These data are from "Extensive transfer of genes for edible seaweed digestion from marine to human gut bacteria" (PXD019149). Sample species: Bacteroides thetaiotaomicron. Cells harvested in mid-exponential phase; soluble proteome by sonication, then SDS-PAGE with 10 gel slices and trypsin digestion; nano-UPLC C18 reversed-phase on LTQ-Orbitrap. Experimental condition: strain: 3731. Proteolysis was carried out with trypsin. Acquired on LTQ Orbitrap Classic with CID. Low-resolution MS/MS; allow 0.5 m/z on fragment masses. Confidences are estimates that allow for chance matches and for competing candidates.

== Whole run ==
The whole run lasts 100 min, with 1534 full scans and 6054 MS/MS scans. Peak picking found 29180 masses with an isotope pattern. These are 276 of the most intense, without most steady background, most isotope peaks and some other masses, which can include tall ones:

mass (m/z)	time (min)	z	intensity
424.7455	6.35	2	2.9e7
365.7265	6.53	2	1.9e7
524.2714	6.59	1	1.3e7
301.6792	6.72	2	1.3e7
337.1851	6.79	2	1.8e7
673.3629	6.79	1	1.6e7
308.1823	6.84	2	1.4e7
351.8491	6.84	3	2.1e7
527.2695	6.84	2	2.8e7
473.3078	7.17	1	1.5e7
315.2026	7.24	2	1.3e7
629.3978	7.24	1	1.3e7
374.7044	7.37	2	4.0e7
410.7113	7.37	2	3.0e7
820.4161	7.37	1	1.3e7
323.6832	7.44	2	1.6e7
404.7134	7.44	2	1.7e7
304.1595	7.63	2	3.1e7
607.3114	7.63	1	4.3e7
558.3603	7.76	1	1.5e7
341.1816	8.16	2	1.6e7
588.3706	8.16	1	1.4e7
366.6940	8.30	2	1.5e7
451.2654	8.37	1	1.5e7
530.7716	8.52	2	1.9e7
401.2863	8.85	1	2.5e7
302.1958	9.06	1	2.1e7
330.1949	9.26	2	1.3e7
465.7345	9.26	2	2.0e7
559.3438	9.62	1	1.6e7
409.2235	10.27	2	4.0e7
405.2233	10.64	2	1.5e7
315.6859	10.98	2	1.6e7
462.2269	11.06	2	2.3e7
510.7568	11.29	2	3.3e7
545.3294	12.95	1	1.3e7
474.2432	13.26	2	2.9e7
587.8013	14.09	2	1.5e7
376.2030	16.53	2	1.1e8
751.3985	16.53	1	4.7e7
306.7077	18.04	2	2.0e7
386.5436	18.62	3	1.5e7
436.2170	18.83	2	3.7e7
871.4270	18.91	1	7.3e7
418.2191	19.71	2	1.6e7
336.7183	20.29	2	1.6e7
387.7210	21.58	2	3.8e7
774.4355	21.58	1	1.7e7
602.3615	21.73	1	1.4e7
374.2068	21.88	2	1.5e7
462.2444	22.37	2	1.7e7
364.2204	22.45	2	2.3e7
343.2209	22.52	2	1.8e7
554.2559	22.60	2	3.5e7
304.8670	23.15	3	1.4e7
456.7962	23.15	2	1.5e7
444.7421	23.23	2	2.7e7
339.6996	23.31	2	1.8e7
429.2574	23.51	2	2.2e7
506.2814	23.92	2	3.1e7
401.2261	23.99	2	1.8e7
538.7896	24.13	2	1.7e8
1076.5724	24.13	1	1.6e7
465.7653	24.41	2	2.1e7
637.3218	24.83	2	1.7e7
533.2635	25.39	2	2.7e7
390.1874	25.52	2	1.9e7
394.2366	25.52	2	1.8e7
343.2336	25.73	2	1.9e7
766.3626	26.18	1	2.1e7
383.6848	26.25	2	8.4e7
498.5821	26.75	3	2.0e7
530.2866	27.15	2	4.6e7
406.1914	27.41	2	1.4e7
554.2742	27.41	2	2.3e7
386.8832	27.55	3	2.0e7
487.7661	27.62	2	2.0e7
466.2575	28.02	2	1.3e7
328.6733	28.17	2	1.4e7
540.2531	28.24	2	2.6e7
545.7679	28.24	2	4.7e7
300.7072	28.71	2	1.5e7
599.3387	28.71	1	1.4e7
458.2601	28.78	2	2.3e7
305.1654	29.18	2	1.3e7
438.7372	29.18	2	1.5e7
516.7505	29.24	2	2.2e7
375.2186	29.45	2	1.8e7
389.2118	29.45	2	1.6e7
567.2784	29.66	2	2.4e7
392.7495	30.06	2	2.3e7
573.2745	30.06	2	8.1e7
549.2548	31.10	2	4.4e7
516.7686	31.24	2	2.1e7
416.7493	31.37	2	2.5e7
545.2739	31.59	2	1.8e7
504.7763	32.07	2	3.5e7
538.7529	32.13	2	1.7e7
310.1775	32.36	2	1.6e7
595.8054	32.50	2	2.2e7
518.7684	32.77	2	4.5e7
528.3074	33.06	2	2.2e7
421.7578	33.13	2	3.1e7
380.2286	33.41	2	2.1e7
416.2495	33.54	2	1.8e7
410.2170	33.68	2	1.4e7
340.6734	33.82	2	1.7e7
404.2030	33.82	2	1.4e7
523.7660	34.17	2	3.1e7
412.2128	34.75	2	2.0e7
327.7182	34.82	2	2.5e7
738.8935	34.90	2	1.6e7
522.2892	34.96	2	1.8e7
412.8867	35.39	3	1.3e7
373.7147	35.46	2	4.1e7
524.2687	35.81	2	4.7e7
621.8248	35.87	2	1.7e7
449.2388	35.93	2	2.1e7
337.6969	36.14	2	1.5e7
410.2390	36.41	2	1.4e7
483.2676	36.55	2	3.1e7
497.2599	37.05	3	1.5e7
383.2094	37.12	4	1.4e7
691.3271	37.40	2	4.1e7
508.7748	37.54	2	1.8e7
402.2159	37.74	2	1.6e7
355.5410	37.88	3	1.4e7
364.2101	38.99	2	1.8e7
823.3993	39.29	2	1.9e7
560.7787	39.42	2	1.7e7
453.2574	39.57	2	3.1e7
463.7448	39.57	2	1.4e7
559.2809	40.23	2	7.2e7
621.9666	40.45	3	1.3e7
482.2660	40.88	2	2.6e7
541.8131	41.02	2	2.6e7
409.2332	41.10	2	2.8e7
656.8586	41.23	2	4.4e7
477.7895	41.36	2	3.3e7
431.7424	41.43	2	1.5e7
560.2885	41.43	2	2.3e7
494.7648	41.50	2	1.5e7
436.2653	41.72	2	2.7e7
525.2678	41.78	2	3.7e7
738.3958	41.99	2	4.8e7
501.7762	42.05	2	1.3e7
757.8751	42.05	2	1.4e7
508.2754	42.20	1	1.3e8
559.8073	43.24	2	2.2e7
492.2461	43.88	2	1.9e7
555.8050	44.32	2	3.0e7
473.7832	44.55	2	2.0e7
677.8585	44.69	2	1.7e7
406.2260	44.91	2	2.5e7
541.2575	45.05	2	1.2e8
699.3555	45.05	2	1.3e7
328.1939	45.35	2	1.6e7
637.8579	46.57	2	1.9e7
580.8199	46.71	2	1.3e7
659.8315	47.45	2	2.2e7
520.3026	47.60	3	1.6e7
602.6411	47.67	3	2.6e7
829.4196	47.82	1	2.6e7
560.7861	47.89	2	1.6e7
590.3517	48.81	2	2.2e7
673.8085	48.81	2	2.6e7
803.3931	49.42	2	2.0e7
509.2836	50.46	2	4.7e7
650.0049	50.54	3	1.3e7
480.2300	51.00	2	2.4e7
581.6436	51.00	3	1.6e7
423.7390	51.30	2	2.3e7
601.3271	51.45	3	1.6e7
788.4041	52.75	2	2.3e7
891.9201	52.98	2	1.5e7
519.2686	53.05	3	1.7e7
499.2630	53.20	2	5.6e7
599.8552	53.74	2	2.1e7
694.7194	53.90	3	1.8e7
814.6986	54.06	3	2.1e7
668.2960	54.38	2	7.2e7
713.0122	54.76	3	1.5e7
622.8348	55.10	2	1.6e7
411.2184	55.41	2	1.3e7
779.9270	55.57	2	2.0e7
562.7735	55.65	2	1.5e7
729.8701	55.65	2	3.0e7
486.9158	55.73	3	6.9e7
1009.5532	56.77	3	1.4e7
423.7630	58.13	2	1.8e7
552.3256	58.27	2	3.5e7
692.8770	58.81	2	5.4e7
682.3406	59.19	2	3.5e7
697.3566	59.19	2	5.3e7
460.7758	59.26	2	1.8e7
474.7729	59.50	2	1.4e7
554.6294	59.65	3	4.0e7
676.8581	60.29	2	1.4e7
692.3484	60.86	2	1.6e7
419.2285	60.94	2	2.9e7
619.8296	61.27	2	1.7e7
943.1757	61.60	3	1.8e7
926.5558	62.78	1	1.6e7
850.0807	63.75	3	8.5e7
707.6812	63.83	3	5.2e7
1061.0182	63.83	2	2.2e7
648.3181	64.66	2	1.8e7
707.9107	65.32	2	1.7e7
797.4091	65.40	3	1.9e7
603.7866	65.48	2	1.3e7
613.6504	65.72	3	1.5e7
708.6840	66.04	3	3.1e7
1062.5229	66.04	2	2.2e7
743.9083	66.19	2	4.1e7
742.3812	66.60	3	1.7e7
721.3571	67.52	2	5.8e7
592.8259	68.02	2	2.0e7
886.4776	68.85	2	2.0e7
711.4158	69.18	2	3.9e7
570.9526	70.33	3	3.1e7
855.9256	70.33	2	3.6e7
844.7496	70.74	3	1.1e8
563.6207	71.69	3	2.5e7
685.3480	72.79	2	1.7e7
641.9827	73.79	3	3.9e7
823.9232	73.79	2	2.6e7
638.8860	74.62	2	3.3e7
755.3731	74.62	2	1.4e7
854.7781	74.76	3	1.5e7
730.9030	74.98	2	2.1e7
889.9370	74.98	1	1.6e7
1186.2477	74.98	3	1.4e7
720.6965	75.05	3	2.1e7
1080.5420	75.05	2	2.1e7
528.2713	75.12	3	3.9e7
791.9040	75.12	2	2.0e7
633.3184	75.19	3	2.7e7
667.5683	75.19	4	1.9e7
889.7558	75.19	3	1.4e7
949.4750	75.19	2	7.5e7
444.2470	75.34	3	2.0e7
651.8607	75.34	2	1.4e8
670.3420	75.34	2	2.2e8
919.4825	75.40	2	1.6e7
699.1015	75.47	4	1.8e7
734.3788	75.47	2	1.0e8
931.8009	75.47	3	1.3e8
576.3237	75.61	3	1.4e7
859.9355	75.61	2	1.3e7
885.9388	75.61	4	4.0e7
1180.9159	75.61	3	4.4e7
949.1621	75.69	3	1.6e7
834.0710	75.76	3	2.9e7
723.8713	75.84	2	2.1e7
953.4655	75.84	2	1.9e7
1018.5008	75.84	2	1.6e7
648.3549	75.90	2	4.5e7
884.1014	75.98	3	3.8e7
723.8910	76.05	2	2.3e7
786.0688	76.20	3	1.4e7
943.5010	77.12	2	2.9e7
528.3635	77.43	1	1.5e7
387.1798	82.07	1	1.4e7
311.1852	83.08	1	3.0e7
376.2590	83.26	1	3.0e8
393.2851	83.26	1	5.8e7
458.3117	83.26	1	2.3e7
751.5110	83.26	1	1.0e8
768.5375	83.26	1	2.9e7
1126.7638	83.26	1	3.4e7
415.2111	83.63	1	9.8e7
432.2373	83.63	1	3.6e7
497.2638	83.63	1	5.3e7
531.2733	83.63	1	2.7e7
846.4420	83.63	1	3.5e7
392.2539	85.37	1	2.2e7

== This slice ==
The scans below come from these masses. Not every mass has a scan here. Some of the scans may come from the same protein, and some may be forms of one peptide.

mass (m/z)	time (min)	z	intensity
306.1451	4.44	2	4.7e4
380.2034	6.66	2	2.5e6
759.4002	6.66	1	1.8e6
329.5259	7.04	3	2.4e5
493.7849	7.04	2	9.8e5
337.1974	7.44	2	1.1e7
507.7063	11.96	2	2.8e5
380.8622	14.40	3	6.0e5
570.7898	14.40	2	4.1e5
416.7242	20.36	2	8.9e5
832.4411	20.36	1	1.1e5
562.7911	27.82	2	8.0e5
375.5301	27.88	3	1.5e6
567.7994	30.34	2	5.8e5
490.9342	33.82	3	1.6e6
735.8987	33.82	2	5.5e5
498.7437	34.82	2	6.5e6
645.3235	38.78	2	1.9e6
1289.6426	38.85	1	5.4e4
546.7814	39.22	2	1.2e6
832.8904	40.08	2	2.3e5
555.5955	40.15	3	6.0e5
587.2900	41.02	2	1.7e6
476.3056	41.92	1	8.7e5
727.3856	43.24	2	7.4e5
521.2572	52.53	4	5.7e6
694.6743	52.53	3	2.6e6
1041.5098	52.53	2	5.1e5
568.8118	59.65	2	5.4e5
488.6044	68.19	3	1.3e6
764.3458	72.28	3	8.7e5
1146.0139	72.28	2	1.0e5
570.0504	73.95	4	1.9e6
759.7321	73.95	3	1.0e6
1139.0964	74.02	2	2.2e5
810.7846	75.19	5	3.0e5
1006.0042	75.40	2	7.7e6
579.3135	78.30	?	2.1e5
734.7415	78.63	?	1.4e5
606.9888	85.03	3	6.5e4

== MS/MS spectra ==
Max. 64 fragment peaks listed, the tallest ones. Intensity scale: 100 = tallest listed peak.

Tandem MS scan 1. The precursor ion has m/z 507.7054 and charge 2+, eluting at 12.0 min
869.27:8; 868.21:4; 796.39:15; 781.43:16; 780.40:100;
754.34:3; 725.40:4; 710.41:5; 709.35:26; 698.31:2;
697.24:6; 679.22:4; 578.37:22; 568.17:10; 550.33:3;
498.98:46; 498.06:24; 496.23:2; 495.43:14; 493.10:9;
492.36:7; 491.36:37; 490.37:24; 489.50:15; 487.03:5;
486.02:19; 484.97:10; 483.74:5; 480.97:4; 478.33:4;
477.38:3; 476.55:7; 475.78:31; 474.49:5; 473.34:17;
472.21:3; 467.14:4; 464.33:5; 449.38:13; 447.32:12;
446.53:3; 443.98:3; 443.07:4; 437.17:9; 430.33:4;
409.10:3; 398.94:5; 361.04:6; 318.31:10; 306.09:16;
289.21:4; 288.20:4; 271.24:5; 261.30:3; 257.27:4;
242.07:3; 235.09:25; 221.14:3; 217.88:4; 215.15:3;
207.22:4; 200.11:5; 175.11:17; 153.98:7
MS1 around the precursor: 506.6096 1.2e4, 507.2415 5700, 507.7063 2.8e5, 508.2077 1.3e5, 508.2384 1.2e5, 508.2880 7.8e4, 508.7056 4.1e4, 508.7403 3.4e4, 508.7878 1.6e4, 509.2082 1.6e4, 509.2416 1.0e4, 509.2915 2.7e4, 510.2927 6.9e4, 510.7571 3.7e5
Assignments:
261.30  y2 +NK
318.31  y3 +G
447.32  y4 +E
578.37  y5 +M
709.35  y6 +M
780.40  y7 +A
235.09  b2 +SM(ox)
306.09  b3 +A
437.17  b4 +M
568.17  b5 +M
697.24  b6 +E
754.34  b7 +G
868.21  b8 +N
430.33  y4-NH3
288.20  b3-H2O
550.33  b5-H2O
679.22  b6-H2O
207.22  a2
498.98  p-H2O^2+
698.31  b6 isotope
710.41  y6 isotope
781.43  y7 isotope
Ranking:
* SM(ox)AMMEGNK	confident

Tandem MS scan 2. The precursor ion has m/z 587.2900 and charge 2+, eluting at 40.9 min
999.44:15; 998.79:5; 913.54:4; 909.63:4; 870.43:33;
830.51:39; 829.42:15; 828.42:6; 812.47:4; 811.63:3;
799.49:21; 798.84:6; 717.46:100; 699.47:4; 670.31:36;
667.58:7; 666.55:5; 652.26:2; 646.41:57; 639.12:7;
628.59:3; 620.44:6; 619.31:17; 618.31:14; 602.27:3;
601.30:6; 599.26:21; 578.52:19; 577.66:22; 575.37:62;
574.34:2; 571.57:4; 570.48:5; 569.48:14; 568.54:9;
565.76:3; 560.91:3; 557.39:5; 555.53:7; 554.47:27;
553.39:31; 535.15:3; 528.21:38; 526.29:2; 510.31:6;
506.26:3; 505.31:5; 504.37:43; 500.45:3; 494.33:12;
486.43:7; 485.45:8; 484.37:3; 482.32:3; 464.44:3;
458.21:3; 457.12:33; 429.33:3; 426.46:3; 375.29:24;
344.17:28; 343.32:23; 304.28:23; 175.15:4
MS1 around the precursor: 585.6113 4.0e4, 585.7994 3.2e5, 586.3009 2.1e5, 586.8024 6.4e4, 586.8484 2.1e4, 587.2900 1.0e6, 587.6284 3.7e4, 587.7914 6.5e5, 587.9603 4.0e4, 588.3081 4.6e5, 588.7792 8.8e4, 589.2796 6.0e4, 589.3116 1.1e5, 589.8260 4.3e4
Assignments: none made
Ranking: not identified

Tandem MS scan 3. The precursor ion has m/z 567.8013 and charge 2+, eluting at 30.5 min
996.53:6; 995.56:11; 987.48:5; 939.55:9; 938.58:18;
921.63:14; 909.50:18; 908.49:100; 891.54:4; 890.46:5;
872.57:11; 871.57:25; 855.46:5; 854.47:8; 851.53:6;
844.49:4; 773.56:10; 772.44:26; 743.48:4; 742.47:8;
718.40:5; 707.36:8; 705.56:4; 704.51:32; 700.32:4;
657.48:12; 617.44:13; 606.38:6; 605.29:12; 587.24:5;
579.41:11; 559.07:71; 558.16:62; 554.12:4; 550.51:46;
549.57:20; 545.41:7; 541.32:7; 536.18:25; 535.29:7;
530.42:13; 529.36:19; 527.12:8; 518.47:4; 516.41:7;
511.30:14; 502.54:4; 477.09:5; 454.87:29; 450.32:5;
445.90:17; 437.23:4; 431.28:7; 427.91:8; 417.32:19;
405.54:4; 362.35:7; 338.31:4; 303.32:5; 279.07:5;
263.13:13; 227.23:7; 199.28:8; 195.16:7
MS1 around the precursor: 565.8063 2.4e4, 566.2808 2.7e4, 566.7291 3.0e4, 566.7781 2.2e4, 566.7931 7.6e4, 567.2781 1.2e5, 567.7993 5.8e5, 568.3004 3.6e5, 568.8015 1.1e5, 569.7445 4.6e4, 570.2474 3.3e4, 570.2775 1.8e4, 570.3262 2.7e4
Assignments:
303.32  y2 +QR
417.32  y3 +N
530.42  y4 +L
617.44  y5 +S
704.51  y6 +S
851.53  y7 +M(ox)
908.49  y8 +G
454.87  y8^2+
511.30  y9^2+ +I
227.23  b2 +LI
431.28  b4 +GM(ox)
518.47  b5 +S
605.29  b6 +S
718.40  b7 +L
890.46  y8-H2O
445.90  y8-H2O^2+
199.28  a2
559.07  p-H2O^2+
606.38  b6 isotope
705.56  y6 isotope
909.50  y8 isotope
Ranking:
* LIGM(ox)SSLNQR	confident

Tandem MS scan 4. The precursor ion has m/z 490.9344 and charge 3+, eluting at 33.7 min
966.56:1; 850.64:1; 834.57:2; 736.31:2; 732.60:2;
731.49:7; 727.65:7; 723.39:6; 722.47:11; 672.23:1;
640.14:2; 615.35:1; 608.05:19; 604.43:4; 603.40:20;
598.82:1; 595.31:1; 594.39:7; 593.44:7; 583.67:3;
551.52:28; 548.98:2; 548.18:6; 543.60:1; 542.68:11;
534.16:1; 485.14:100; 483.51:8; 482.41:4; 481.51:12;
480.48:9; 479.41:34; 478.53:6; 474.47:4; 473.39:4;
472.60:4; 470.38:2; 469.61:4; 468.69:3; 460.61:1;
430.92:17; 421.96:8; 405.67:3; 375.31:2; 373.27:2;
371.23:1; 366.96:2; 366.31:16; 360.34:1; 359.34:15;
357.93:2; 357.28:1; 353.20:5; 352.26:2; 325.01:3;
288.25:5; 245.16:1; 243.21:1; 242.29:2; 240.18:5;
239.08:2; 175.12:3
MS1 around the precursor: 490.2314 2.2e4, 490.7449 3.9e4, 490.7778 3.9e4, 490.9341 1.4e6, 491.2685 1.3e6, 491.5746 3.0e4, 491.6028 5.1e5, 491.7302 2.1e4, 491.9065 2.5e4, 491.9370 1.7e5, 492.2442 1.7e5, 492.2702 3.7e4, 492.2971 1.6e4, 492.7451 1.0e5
Assignments:
175.12  y1 +R
288.25  y2 +I
359.34  y3 +A
603.40  y5 +DE
731.49  y6 +K
366.31  y6^2+
430.92  y7^2+ +E
551.52  y9^2+ +QI
608.05  y10^2+ +I
421.96  y7-H2O^2+
240.18  b2-NH3
353.20  b3-NH3
593.44  b5-H2O
722.47  b6-H2O
483.51  b8-H2O^2+
542.68  y9-H2O^2+ or y9-NH3^2+
485.14  p-H2O^3+
360.34  y3 isotope
604.43  y5 isotope
723.39  b6-H2O isotope
732.60  y6 isotope
Ranking:
* QQIQIEKDEAIR	confident

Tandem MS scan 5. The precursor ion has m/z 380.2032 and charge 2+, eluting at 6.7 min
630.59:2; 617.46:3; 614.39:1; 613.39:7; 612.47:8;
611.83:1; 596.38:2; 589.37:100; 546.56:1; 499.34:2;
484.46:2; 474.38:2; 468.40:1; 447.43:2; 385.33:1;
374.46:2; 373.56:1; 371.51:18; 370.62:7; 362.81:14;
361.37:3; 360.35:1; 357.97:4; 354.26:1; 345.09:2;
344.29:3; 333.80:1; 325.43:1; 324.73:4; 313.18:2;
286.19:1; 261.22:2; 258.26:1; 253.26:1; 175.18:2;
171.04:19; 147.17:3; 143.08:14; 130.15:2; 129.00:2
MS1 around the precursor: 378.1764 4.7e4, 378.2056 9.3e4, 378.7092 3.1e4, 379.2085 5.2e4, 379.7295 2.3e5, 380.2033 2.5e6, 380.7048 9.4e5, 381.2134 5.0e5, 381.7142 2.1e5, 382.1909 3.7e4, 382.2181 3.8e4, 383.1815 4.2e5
Assignments:
147.17  y1 +K
261.22  y2 +N
474.38  y4 +NV
589.37  y5 +D
171.04  b2 +AV
499.34  b5 +DNV
613.39  b6 +N
143.08  a2
371.51  p-H2O^2+
614.39  b6 isotope
Ranking:
* AVDNVNK	confident

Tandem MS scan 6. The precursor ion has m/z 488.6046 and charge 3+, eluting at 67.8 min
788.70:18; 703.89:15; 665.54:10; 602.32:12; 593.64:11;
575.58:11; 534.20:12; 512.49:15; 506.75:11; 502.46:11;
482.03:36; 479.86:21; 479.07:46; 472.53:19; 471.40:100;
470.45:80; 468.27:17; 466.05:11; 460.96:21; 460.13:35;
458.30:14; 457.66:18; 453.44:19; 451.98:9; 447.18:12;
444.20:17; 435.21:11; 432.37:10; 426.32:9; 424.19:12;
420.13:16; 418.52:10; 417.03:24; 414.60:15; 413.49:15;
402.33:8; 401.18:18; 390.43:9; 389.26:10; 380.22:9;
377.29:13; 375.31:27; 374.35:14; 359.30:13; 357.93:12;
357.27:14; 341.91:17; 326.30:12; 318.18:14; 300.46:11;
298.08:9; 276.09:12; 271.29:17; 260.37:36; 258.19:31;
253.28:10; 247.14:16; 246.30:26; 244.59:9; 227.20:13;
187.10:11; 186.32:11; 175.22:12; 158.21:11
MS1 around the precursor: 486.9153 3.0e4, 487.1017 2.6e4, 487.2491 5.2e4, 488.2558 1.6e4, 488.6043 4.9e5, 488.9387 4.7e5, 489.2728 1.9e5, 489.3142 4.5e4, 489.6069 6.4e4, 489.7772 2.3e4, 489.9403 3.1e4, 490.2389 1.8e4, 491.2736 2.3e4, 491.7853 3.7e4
Assignments:
175.22  y1 +R
435.21  y3 +IF
534.20  y4 +V
424.19  y7^2+ +ANQ
276.09  b2 +QF
375.31  b3 +V
258.19  b2-H2O
Ranking:
* QFVLEANQVIFR	doubtful
* IADSDLTLDFLLK	doubtful
Another sequence also explains some of the peaks.

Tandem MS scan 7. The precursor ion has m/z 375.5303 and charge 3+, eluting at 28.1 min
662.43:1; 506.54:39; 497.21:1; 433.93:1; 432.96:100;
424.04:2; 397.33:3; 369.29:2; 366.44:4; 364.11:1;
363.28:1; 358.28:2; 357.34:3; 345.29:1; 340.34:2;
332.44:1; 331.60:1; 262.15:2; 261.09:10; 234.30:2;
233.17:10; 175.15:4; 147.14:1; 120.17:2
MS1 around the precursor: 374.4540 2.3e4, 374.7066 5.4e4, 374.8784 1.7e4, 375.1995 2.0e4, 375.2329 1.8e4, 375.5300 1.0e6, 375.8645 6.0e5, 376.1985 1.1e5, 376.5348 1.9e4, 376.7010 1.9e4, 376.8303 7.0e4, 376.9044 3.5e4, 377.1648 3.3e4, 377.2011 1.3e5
Assignments:
662.43  y6
432.96  y8^2+ +AM
506.54  y9^2+ +F
261.09  b2 +IF
233.17  a2
120.17  immonium F
Ranking:
* IFAMNESGKK	confident

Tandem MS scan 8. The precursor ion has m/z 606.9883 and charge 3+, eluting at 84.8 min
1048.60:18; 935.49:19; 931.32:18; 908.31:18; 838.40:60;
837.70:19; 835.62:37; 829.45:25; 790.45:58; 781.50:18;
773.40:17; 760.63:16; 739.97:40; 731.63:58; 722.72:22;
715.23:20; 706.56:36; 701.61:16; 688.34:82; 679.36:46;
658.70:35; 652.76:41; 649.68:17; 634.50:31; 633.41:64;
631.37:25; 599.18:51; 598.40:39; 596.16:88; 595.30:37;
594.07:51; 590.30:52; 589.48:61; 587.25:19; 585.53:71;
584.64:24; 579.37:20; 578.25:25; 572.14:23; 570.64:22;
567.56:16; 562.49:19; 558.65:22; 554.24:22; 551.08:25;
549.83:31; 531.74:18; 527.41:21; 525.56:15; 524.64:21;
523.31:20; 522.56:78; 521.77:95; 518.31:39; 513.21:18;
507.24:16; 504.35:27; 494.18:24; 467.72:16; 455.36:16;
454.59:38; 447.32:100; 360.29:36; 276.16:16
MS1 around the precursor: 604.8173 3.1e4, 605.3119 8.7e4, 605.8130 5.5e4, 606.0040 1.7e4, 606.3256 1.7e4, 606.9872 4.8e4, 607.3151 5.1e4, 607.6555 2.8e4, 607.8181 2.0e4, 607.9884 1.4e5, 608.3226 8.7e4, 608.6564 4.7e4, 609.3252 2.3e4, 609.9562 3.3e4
Assignments: none made
Ranking: unidentified

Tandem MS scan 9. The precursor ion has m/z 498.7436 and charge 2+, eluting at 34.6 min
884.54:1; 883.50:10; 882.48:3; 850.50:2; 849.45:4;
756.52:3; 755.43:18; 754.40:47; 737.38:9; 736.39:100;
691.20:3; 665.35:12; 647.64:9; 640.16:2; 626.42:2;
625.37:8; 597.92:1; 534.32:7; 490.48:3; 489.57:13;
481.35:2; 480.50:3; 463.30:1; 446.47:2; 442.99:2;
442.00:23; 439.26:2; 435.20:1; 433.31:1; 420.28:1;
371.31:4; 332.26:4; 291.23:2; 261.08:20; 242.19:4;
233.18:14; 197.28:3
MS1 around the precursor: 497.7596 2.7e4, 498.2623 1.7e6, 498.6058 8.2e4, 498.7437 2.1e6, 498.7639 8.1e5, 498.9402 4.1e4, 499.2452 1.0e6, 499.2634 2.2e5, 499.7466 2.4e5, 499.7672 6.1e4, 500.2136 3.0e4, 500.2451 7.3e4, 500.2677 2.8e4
Assignments:
291.23  y3 +SGK
534.32  y5 +NE
665.35  y6 +M
736.39  y7 +A
883.50  y8 +F
261.08  b2 +IF
332.26  b3 +A
463.30  b4 +M
233.18  a2
489.57  p-H2O^2+
737.38  y7 isotope
884.54  y8 isotope
Ranking:
* IFAMNESGK	confident

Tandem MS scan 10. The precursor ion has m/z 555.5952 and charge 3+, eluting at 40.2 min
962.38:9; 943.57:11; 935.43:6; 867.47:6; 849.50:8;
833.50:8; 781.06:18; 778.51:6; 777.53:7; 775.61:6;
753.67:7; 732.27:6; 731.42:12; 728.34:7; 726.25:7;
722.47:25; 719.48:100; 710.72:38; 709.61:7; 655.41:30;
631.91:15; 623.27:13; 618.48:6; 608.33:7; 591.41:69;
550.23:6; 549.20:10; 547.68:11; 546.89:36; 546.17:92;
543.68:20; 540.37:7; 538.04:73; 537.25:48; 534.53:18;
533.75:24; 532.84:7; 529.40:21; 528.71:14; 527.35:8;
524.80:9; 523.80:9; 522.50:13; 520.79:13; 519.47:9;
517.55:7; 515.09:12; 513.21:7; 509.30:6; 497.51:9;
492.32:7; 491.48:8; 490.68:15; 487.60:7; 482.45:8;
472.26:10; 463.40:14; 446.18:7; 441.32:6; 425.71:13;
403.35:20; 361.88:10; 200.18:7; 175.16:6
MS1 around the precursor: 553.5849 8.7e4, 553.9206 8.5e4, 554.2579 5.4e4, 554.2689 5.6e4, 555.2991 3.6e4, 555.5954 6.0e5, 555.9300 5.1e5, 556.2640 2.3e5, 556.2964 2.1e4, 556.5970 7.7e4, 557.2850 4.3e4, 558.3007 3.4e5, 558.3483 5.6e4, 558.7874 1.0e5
Assignments:
175.16  y1 +R
403.35  y3 +ID
591.41  y5 +GM
722.47  y6 +M
361.88  y6^2+
425.71  y7^2+ +Q
533.75  y9^2+ +ES
655.41  y11^2+ +DK
719.48  y12^2+ +Q
728.34  b6
943.57  b8 +SQ
472.26  b8^2+
538.04  b9^2+ +M
631.91  b11^2+ +GM
833.50  y7-NH3
463.40  b8-H2O^2+
200.18  a2
Ranking:
* NLQDKESQMGMIDR	confident

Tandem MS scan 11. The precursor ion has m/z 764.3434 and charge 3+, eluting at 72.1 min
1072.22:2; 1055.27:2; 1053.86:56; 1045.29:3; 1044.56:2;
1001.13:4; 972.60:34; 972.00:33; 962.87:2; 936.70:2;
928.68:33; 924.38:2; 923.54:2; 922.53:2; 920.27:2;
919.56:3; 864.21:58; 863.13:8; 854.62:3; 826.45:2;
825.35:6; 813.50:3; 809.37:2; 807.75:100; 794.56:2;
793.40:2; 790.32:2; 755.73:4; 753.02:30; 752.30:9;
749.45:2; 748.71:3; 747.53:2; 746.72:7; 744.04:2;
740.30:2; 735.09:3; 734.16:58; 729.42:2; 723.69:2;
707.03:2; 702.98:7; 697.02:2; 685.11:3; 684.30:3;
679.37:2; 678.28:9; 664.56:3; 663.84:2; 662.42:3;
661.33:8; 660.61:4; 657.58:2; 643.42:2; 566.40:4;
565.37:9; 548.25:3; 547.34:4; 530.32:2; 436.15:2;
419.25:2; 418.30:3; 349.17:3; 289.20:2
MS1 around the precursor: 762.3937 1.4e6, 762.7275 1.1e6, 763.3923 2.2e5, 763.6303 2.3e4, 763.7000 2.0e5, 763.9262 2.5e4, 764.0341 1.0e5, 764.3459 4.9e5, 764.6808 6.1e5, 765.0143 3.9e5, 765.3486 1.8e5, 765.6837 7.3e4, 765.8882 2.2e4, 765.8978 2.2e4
Assignments:
734.16  y12^2+
807.75  y13^2+ +F
864.21  y14^2+ +L
928.68  y15^2+ +E
972.00  y16^2+ +S
1053.86  y17^2+ +Y
349.17  b3 +ANY
436.15  b4 +S
565.37  b5 +E
678.28  b6 +L
825.35  b7 +F
922.53  b8 +P
661.33  b6-NH3
566.40  b5 isotope
662.42  b6-NH3 isotope
679.37  b6 isotope
826.45  b7 isotope
Ranking:
* ANYSELFPSDEESADRWFK	fairly confident

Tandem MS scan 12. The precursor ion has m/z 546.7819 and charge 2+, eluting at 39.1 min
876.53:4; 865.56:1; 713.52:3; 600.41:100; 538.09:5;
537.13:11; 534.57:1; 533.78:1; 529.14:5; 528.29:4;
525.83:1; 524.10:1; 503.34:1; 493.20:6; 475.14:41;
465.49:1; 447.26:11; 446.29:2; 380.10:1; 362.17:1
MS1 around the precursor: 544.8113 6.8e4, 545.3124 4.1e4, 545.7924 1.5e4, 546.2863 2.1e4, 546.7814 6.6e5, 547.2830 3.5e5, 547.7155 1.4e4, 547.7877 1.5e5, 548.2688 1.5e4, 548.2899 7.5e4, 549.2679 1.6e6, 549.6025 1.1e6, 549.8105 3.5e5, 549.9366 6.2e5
Assignments:
600.41  y5
713.52  y6 +I
876.53  y7 +Y
493.20  b4
362.17  b3-H2O
475.14  b4-H2O
Ranking:
* ESYIPEVQK	confident

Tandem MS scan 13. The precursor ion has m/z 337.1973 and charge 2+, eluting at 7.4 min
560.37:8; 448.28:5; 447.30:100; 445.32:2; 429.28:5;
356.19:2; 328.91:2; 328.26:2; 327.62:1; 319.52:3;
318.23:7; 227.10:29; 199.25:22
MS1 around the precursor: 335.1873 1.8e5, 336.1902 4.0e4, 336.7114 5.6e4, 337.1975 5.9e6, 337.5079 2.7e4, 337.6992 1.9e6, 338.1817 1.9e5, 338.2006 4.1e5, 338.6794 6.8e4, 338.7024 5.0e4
Assignments:
447.30  y5
560.37  y6 +I
227.10  b2 +II
429.28  y5-H2O
199.25  a2
328.26  p-H2O^2+
448.28  y5 isotope
Ranking:
* IIAGDGK	leaning

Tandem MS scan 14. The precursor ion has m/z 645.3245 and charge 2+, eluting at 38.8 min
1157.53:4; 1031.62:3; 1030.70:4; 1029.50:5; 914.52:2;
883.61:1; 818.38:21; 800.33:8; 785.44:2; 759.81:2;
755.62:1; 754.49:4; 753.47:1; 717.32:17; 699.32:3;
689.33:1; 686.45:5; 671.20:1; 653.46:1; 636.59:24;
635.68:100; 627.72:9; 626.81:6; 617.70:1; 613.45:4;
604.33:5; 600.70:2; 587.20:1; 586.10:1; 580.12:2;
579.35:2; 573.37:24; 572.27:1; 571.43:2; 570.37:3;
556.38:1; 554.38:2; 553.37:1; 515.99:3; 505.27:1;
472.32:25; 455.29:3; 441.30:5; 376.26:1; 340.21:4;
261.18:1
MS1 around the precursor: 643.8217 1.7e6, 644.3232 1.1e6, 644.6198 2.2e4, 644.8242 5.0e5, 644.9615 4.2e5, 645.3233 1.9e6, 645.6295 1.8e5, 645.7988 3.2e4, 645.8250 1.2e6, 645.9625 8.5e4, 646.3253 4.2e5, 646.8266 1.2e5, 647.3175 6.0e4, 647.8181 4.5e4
Assignments:
472.32  y4
573.37  y5 +T
686.45  y6 +L
914.52  y8 +EV
604.33  b5
717.32  b6 +L
818.38  b7 +T
1157.53  b10 +PNK
455.29  y4-NH3
699.32  b6-H2O
800.33  b7-H2O
Ranking:
* M(ox)LDEVLTPNKN	confident

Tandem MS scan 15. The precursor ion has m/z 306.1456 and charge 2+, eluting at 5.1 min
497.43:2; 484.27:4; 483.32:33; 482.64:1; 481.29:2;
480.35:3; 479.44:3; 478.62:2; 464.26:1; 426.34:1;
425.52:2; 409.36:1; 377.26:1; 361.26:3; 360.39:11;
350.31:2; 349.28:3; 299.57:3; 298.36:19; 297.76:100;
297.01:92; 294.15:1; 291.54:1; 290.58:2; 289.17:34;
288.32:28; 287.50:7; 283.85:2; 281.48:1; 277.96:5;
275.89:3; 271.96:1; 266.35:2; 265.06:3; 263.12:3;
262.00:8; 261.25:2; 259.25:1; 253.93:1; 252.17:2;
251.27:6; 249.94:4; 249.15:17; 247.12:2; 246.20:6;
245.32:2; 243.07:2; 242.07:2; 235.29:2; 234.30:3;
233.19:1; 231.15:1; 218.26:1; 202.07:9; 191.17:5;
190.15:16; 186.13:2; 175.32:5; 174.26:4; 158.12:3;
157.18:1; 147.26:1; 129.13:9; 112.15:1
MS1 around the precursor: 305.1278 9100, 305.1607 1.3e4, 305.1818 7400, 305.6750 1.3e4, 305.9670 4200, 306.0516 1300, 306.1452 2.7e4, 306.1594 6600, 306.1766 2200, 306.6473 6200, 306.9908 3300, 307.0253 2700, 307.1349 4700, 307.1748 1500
Assignments: none made
Ranking: no peptide assigned

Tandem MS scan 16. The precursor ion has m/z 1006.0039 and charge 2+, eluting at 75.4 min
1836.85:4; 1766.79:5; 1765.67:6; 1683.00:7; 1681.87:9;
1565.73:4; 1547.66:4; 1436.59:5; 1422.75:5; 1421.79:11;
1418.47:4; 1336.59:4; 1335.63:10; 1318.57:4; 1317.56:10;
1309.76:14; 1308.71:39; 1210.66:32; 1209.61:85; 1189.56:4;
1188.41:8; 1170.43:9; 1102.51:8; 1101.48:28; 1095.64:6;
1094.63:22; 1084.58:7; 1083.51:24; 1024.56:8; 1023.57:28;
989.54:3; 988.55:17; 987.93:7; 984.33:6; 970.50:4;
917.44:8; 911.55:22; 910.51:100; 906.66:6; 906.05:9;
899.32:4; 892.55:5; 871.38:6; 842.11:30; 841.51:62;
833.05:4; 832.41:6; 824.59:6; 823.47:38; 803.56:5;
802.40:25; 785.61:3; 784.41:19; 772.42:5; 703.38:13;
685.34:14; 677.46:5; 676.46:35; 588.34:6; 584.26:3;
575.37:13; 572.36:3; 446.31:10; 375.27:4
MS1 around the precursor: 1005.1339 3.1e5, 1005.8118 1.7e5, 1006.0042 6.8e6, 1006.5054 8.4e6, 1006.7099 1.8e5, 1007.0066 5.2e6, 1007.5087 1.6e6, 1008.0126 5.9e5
Assignments:
375.27  y3 +EAR
446.31  y4 +A
575.37  y5 +E
676.46  y6 +T
823.47  y7 +F
910.51  y8 +S
1023.57  y9 +L
1094.63  y10 +A
1209.61  y11 +D
1308.71  y12 +V
1421.79  y13 +L
1681.87  y15 +PY
841.51  y15^2+
906.05  y16^2+ +E
703.38  b6
802.40  b7 +V
917.44  b8 +D
988.55  b9 +A
1335.63  b12 +LSF
1565.73  b14 +TE
1836.85  b17 +AEA
892.55  y8-H2O
572.36  b5-H2O
685.34  b6-H2O
784.41  b7-H2O
970.50  b9-H2O
1083.51  b10-H2O
677.46  y6 isotope
803.56  b7 isotope
824.59  y7 isotope
911.55  y8 isotope
989.54  b9 isotope
1024.56  y9 isotope
1084.58  b10-H2O isotope
1095.64  y10 isotope
1210.66  y11 isotope
1309.76  y12 isotope
1336.59  b12 isotope
1422.75  y13 isotope
1683.00  y15 isotope
Ranking:
* VTEPYLVDALSFTEAEAR	confident

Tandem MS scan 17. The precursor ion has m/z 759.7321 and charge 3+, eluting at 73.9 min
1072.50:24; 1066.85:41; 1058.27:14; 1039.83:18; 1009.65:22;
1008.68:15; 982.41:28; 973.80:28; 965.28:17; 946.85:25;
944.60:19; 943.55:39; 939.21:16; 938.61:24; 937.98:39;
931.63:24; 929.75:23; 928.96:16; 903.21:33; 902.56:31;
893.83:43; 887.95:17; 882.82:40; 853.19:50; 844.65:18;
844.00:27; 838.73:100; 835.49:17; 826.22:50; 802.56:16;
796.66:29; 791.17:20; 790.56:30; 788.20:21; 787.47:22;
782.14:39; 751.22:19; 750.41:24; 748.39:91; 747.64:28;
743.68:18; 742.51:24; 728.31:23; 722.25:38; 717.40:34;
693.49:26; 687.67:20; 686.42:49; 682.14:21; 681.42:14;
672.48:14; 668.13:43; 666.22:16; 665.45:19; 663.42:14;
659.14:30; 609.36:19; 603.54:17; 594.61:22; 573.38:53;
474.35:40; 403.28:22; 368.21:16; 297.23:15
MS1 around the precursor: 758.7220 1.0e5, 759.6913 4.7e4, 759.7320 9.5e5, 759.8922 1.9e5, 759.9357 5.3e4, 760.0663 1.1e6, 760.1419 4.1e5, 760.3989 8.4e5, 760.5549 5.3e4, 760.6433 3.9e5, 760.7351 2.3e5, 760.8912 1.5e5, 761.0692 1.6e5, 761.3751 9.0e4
Assignments:
403.28  y4
474.35  y5 +A
573.38  y6 +V
686.42  y7 +L
943.55  y10 +GEA
1072.50  y11 +E
665.45  y13^2+ +KE
722.25  y14^2+ +L
790.56  y15^2+ +H
826.22  y16^2+ +A
882.82  y17^2+ +L
946.85  y18^2+ +Q
982.41  y19^2+ +A
835.49  b8
603.54  b11^2+ +LKE
668.13  b12^2+ +E
796.66  b15^2+ +GEA
853.19  b16^2+ +L
902.56  b17^2+ +V
937.98  b18^2+ +A
297.23  b3-H2O
368.21  b4-H2O
609.36  b6-H2O
681.42  b7-NH3
944.60  y10 isotope
Ranking:
* EANAQLAHLKEEGEALVAAANK	confident

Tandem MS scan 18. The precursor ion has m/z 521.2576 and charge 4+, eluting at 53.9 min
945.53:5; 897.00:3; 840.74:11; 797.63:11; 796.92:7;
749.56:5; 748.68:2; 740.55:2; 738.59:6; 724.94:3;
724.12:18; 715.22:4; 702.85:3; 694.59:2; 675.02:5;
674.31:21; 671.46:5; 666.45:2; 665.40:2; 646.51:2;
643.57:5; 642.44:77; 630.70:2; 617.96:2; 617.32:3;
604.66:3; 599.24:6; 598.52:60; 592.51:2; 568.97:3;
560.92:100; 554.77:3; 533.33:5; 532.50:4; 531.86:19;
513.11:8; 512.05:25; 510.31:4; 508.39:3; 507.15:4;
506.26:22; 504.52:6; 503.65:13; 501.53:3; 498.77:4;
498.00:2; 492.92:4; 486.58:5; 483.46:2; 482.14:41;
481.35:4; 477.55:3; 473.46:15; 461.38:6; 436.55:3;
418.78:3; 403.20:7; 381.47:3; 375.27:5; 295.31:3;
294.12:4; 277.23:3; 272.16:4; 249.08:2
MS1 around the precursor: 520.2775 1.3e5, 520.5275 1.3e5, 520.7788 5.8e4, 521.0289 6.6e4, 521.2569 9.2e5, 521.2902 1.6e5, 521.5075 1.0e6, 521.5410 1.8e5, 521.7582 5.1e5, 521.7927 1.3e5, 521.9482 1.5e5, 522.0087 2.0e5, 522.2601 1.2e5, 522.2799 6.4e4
Assignments:
617.32  y12^2+
796.92  y15^2+ +PDF
531.86  y15^3+
840.74  y16^2+ +S
560.92  y16^3+
897.00  y17^2+ +I
598.52  y17^3+
642.44  y18^3+ +M
403.20  b4
503.65  b10^2+
674.31  a7
Ranking:
* ASMISPDFVGHTVAVHN(deam)GNK	leaning
* ASMISPDFVGHTVAVHNGN(deam)K	doubtful
Too few site-determining ions to place the modification firmly.

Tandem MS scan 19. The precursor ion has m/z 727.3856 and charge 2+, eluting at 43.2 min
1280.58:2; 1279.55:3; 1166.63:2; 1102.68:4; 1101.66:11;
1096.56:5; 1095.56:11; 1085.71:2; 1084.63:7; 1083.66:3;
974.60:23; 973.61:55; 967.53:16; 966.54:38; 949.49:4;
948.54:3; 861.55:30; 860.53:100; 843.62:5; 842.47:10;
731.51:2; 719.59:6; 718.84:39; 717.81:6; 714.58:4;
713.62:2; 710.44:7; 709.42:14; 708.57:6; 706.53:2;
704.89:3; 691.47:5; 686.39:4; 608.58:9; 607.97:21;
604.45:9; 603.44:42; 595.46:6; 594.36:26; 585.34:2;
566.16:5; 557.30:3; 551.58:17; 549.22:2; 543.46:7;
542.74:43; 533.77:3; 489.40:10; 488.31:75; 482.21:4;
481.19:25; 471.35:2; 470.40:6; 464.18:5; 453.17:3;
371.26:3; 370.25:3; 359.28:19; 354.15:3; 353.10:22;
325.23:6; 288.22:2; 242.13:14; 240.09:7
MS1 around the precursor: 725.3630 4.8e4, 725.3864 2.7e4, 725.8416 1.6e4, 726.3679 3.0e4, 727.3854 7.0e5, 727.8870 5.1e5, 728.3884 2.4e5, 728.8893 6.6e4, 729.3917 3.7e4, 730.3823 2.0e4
Compared with scan 4, the neutral mass is about 17.02 Da lighter. Shared peaks include that scan's y2, y3, y5, y6, y9^2+ and y10^2+.
Assignments:
288.22  y2 +IR
359.28  y3 +A
488.31  y4 +E
603.44  y5 +D
731.51  y6 +K
860.53  y7 +E
973.61  y8 +I
1101.66  y9 +Q
551.58  y9^2+
607.97  y10^2+ +I
240.09  b2 +(pyro)-QQ
353.10  b3 +I
481.19  b4 +Q
594.36  b5 +I
966.54  b8 +EKD
1095.56  b9 +E
1166.63  b10 +A
1279.55  b11 +I
470.40  y4-H2O
585.34  y5-H2O
842.47  y7-H2O
1083.66  y9-H2O
1084.63  y9-NH3
464.18  b4-NH3
948.54  b8-H2O
949.49  b8-NH3
325.23  a3
718.84  p-H2O^2+
354.15  b3 isotope
482.21  b4 isotope
489.40  y4 isotope
595.46  b5 isotope
604.45  y5 isotope
843.62  y7-H2O isotope
861.55  y7 isotope
967.53  b8 isotope
974.60  y8 isotope
1085.71  y9-NH3 isotope
1096.56  b9 isotope
1102.68  y9 isotope
1280.58  b11 isotope
Ranking:
* (pyro)-QQIQIEKDEAIR	confident

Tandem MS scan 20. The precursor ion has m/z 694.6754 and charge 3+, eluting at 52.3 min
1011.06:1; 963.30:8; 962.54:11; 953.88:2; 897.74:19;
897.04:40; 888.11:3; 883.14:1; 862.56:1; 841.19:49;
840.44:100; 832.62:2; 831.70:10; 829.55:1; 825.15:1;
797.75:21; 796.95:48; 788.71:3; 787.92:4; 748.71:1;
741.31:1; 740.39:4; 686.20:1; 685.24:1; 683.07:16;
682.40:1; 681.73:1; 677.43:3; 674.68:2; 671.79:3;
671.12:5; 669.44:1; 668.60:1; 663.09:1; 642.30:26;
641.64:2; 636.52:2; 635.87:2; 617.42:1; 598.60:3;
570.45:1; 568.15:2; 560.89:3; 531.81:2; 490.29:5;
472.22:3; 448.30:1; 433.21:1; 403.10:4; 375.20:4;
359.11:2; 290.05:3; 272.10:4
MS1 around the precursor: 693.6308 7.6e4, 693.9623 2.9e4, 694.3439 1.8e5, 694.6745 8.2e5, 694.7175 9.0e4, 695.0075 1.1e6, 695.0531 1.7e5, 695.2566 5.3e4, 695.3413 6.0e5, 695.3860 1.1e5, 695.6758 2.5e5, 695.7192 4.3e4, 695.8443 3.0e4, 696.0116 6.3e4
Assignments:
740.39  y7
796.95  y15^2+
840.44  y16^2+ +S
560.89  y16^3+
897.04  y17^2+ +I
962.54  y18^2+ +M
642.30  y18^3+
671.12  y19^3+ +S
290.05  b3 +ASM
403.10  b4 +I
490.29  b5 +S
671.79  b13^2+
787.92  y15-H2O^2+
888.11  y17-H2O^2+
272.10  b3-H2O
472.22  b5-H2O
375.20  a4
831.70  y16-H2O^2+ or y16-NH3^2+
741.31  y7 isotope
Ranking:
* ASMISPDFVGHTVAVHN(deam)GNK	fairly confident
* ASMISPDFVGHTVAVHNGN(deam)K	doubtful
Too few site-determining ions to place the modification firmly.

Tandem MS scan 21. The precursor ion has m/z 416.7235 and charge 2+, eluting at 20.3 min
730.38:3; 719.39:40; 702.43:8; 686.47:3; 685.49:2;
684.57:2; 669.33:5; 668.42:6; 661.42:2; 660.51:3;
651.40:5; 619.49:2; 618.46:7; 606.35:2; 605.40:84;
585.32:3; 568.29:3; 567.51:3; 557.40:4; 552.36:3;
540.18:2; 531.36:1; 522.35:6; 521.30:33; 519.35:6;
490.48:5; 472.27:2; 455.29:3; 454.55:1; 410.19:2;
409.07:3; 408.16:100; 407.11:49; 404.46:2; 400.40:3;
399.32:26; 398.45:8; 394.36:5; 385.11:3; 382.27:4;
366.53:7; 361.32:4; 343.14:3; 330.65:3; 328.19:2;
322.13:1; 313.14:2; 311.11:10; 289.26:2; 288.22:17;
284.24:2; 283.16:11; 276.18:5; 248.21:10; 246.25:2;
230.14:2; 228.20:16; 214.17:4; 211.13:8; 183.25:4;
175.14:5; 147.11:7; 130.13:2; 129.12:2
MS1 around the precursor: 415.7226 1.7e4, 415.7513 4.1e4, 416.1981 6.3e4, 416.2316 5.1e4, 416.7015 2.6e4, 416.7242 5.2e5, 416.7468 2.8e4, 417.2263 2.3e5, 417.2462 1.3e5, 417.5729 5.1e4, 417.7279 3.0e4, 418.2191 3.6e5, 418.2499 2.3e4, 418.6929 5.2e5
Assignments:
147.11  y1 +K
248.21  y2 +T
361.32  y3 +L
605.40  y5 +DE
719.39  y6 +N
228.20  b2 +LN
343.14  b3 +D
472.27  b4 +E
585.32  b5 +L
686.47  b6 +T
129.12  y1-H2O
130.13  y1-NH3
702.43  y6-NH3
211.13  b2-NH3
455.29  b4-NH3
668.42  b6-H2O
408.16  p-H2O^2+
606.35  y5 isotope
Ranking:
* LNDELTK	confident

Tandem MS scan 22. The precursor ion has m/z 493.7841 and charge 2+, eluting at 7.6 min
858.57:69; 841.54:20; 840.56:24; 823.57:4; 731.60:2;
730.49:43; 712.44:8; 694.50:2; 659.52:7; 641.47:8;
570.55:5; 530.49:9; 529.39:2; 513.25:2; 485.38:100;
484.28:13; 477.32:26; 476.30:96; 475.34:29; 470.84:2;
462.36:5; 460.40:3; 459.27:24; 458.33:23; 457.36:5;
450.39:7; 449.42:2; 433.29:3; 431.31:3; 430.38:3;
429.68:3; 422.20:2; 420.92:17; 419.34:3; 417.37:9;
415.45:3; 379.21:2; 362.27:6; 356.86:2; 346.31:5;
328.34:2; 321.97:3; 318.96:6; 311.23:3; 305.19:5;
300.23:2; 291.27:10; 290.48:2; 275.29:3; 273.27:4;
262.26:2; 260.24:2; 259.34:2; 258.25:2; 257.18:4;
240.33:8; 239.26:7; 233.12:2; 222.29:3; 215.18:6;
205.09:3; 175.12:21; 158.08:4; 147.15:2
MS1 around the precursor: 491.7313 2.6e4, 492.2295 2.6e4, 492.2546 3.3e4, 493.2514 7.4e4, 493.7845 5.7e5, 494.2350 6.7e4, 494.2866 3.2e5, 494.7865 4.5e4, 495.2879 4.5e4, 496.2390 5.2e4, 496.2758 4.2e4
Assignments:
147.15  y1 +K
275.29  y2 +Q
346.31  y3 +A
417.37  y4 +A
530.49  y5 +I
659.52  y6 +E
730.49  y7 +A
858.57  y8 +Q
457.36  b4
570.55  b5 +I
712.44  b7 +AA
840.56  b8 +Q
239.26  b2-H2O
240.33  b2-NH3
311.23  b3-NH3
694.50  b7-H2O
823.57  b8-NH3
420.92  b8^2+ or y8-H2O^2+
731.60  y7 isotope
Ranking:
* KQAEIAAQK	confident

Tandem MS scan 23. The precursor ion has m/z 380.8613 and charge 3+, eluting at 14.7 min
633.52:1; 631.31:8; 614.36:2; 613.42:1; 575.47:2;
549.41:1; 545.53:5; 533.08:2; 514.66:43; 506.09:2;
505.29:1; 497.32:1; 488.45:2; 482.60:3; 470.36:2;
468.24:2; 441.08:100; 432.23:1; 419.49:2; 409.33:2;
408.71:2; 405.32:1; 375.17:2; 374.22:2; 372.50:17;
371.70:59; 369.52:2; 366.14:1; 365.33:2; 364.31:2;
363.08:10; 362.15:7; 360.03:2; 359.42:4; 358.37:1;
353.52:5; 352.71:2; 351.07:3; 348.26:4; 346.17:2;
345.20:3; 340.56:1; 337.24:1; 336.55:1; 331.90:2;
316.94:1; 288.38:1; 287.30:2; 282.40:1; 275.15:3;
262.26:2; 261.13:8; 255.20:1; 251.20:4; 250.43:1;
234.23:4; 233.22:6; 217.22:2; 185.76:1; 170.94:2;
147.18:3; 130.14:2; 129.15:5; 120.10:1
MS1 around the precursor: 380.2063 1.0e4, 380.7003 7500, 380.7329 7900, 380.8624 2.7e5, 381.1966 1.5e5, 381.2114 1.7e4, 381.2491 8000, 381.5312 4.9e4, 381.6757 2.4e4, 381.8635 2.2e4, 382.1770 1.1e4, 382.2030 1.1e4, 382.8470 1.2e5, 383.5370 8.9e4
Compared with scan 7, the neutral mass is about 15.99 Da heavier. The peaks in common include that scan's b2. Moved by the same mass, divided by the ion's charge: scan 7's y8^2+ to 441.08, y9^2+ to 514.66.
Assignments:
147.18  y1 +K
275.15  y2 +K
441.08  y8^2+
514.66  y9^2+ +F
261.13  b2 +IF
233.22  a2
Ranking:
* IFAM(ox)NESGKK	fairly confident

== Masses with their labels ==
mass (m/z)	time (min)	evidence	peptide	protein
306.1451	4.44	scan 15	unknown	-
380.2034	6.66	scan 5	AVDNVNK	eno
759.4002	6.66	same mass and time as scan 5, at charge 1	AVDNVNK	eno
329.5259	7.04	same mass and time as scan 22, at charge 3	KQAEIAAQK	atpF
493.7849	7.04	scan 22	KQAEIAAQK	atpF
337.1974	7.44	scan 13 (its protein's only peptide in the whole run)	IIAGDGK (uncertain)	Uncharacterized protein (A0A6I0T4B2), if the peptide is right (rests on one peptide)
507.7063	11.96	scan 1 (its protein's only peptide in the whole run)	SM(ox)AMMEGNK	DUF975 family protein (A0A7J5JUP2) (rests on one peptide)
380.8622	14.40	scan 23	IFAM(ox)NESGKK	rpsS
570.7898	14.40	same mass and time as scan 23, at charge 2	IFAM(ox)NESGKK	rpsS
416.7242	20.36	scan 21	LNDELTK	DUF4286 family protein (A0A0P0EY12)
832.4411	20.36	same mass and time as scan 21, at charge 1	LNDELTK	DUF4286 family protein (A0A0P0EY12)
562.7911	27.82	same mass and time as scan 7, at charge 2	IFAMNESGKK	rpsS
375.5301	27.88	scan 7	IFAMNESGKK	rpsS
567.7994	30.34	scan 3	LIGM(ox)SSLNQR	eno
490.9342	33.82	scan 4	QQIQIEKDEAIR	atpF
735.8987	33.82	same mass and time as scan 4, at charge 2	QQIQIEKDEAIR	atpF
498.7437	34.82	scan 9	IFAMNESGK	rpsS
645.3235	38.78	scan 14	M(ox)LDEVLTPNKN	atpF
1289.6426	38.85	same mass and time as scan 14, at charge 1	M(ox)LDEVLTPNKN	atpF
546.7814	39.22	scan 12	ESYIPEVQK	DUF4286 family protein (A0A0P0EY12)
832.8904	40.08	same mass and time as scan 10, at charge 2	NLQDKESQMGMIDR	atpF
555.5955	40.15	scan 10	NLQDKESQMGMIDR	atpF
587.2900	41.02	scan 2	unknown	-
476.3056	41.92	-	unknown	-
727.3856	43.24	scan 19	(pyro)-QQIQIEKDEAIR	atpF
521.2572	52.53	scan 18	ASMISPDFVGHTVAVHN(deam)GNK (uncertain)	rpsS, if the peptide is right
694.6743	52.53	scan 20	ASMISPDFVGHTVAVHN(deam)GNK (site uncertain)	rpsS
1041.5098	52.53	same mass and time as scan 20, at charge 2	ASMISPDFVGHTVAVHN(deam)GNK (site uncertain)	rpsS
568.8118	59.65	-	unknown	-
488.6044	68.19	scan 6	QFVLEANQVIFR (only a guess)	DUF4251 domain-containing protein (A0A0P0FC02), if the peptide is right
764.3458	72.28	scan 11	ANYSELFPSDEESADRWFK	DUF4494 domain-containing protein (A0ABD7UAS7)
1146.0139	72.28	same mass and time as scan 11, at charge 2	ANYSELFPSDEESADRWFK	DUF4494 domain-containing protein (A0ABD7UAS7)
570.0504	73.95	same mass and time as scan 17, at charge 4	EANAQLAHLKEEGEALVAAANK	atpF
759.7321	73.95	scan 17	EANAQLAHLKEEGEALVAAANK	atpF
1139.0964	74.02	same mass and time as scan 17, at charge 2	EANAQLAHLKEEGEALVAAANK	atpF
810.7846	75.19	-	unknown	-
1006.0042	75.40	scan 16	VTEPYLVDALSFTEAEAR	DUF4494 domain-containing protein (A0ABD7UAS7)
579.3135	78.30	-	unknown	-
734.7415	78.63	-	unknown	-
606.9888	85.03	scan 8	unknown	-

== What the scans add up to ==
- Scans 3 and 5: 2 peptides of Enolase (eno, Q89Z05). These scans cover residues 66-72 and 78-87 of its 426 residues.
- Scans 4, 10, 14, 17, 19 and 22: 5 peptides of ATP synthase subunit b (atpF, Q8A9U9). These scans cover residues 53-74, 96-104, 111-122 and 143-167 of its 167 residues.
- Scans 7, 9, 20 and 23: 3 peptides of Small ribosomal subunit protein uS19 (rpsS, Q8A480). These scans cover residues 19-28 and 37-56 of its 89 residues. Scan 18 may belong here too.
- Scans 11 and 16: 2 peptides of DUF4494 domain-containing protein (KQP68_03075, A0ABD7UAS7). These scans cover residues 23-40 and 61-79 of its 203 residues.
- Scans 12 and 21: 2 peptides of DUF4286 family protein (DW780_21740, A0A0P0EY12). These scans cover residues 24-32 and 77-83 of its 100 residues.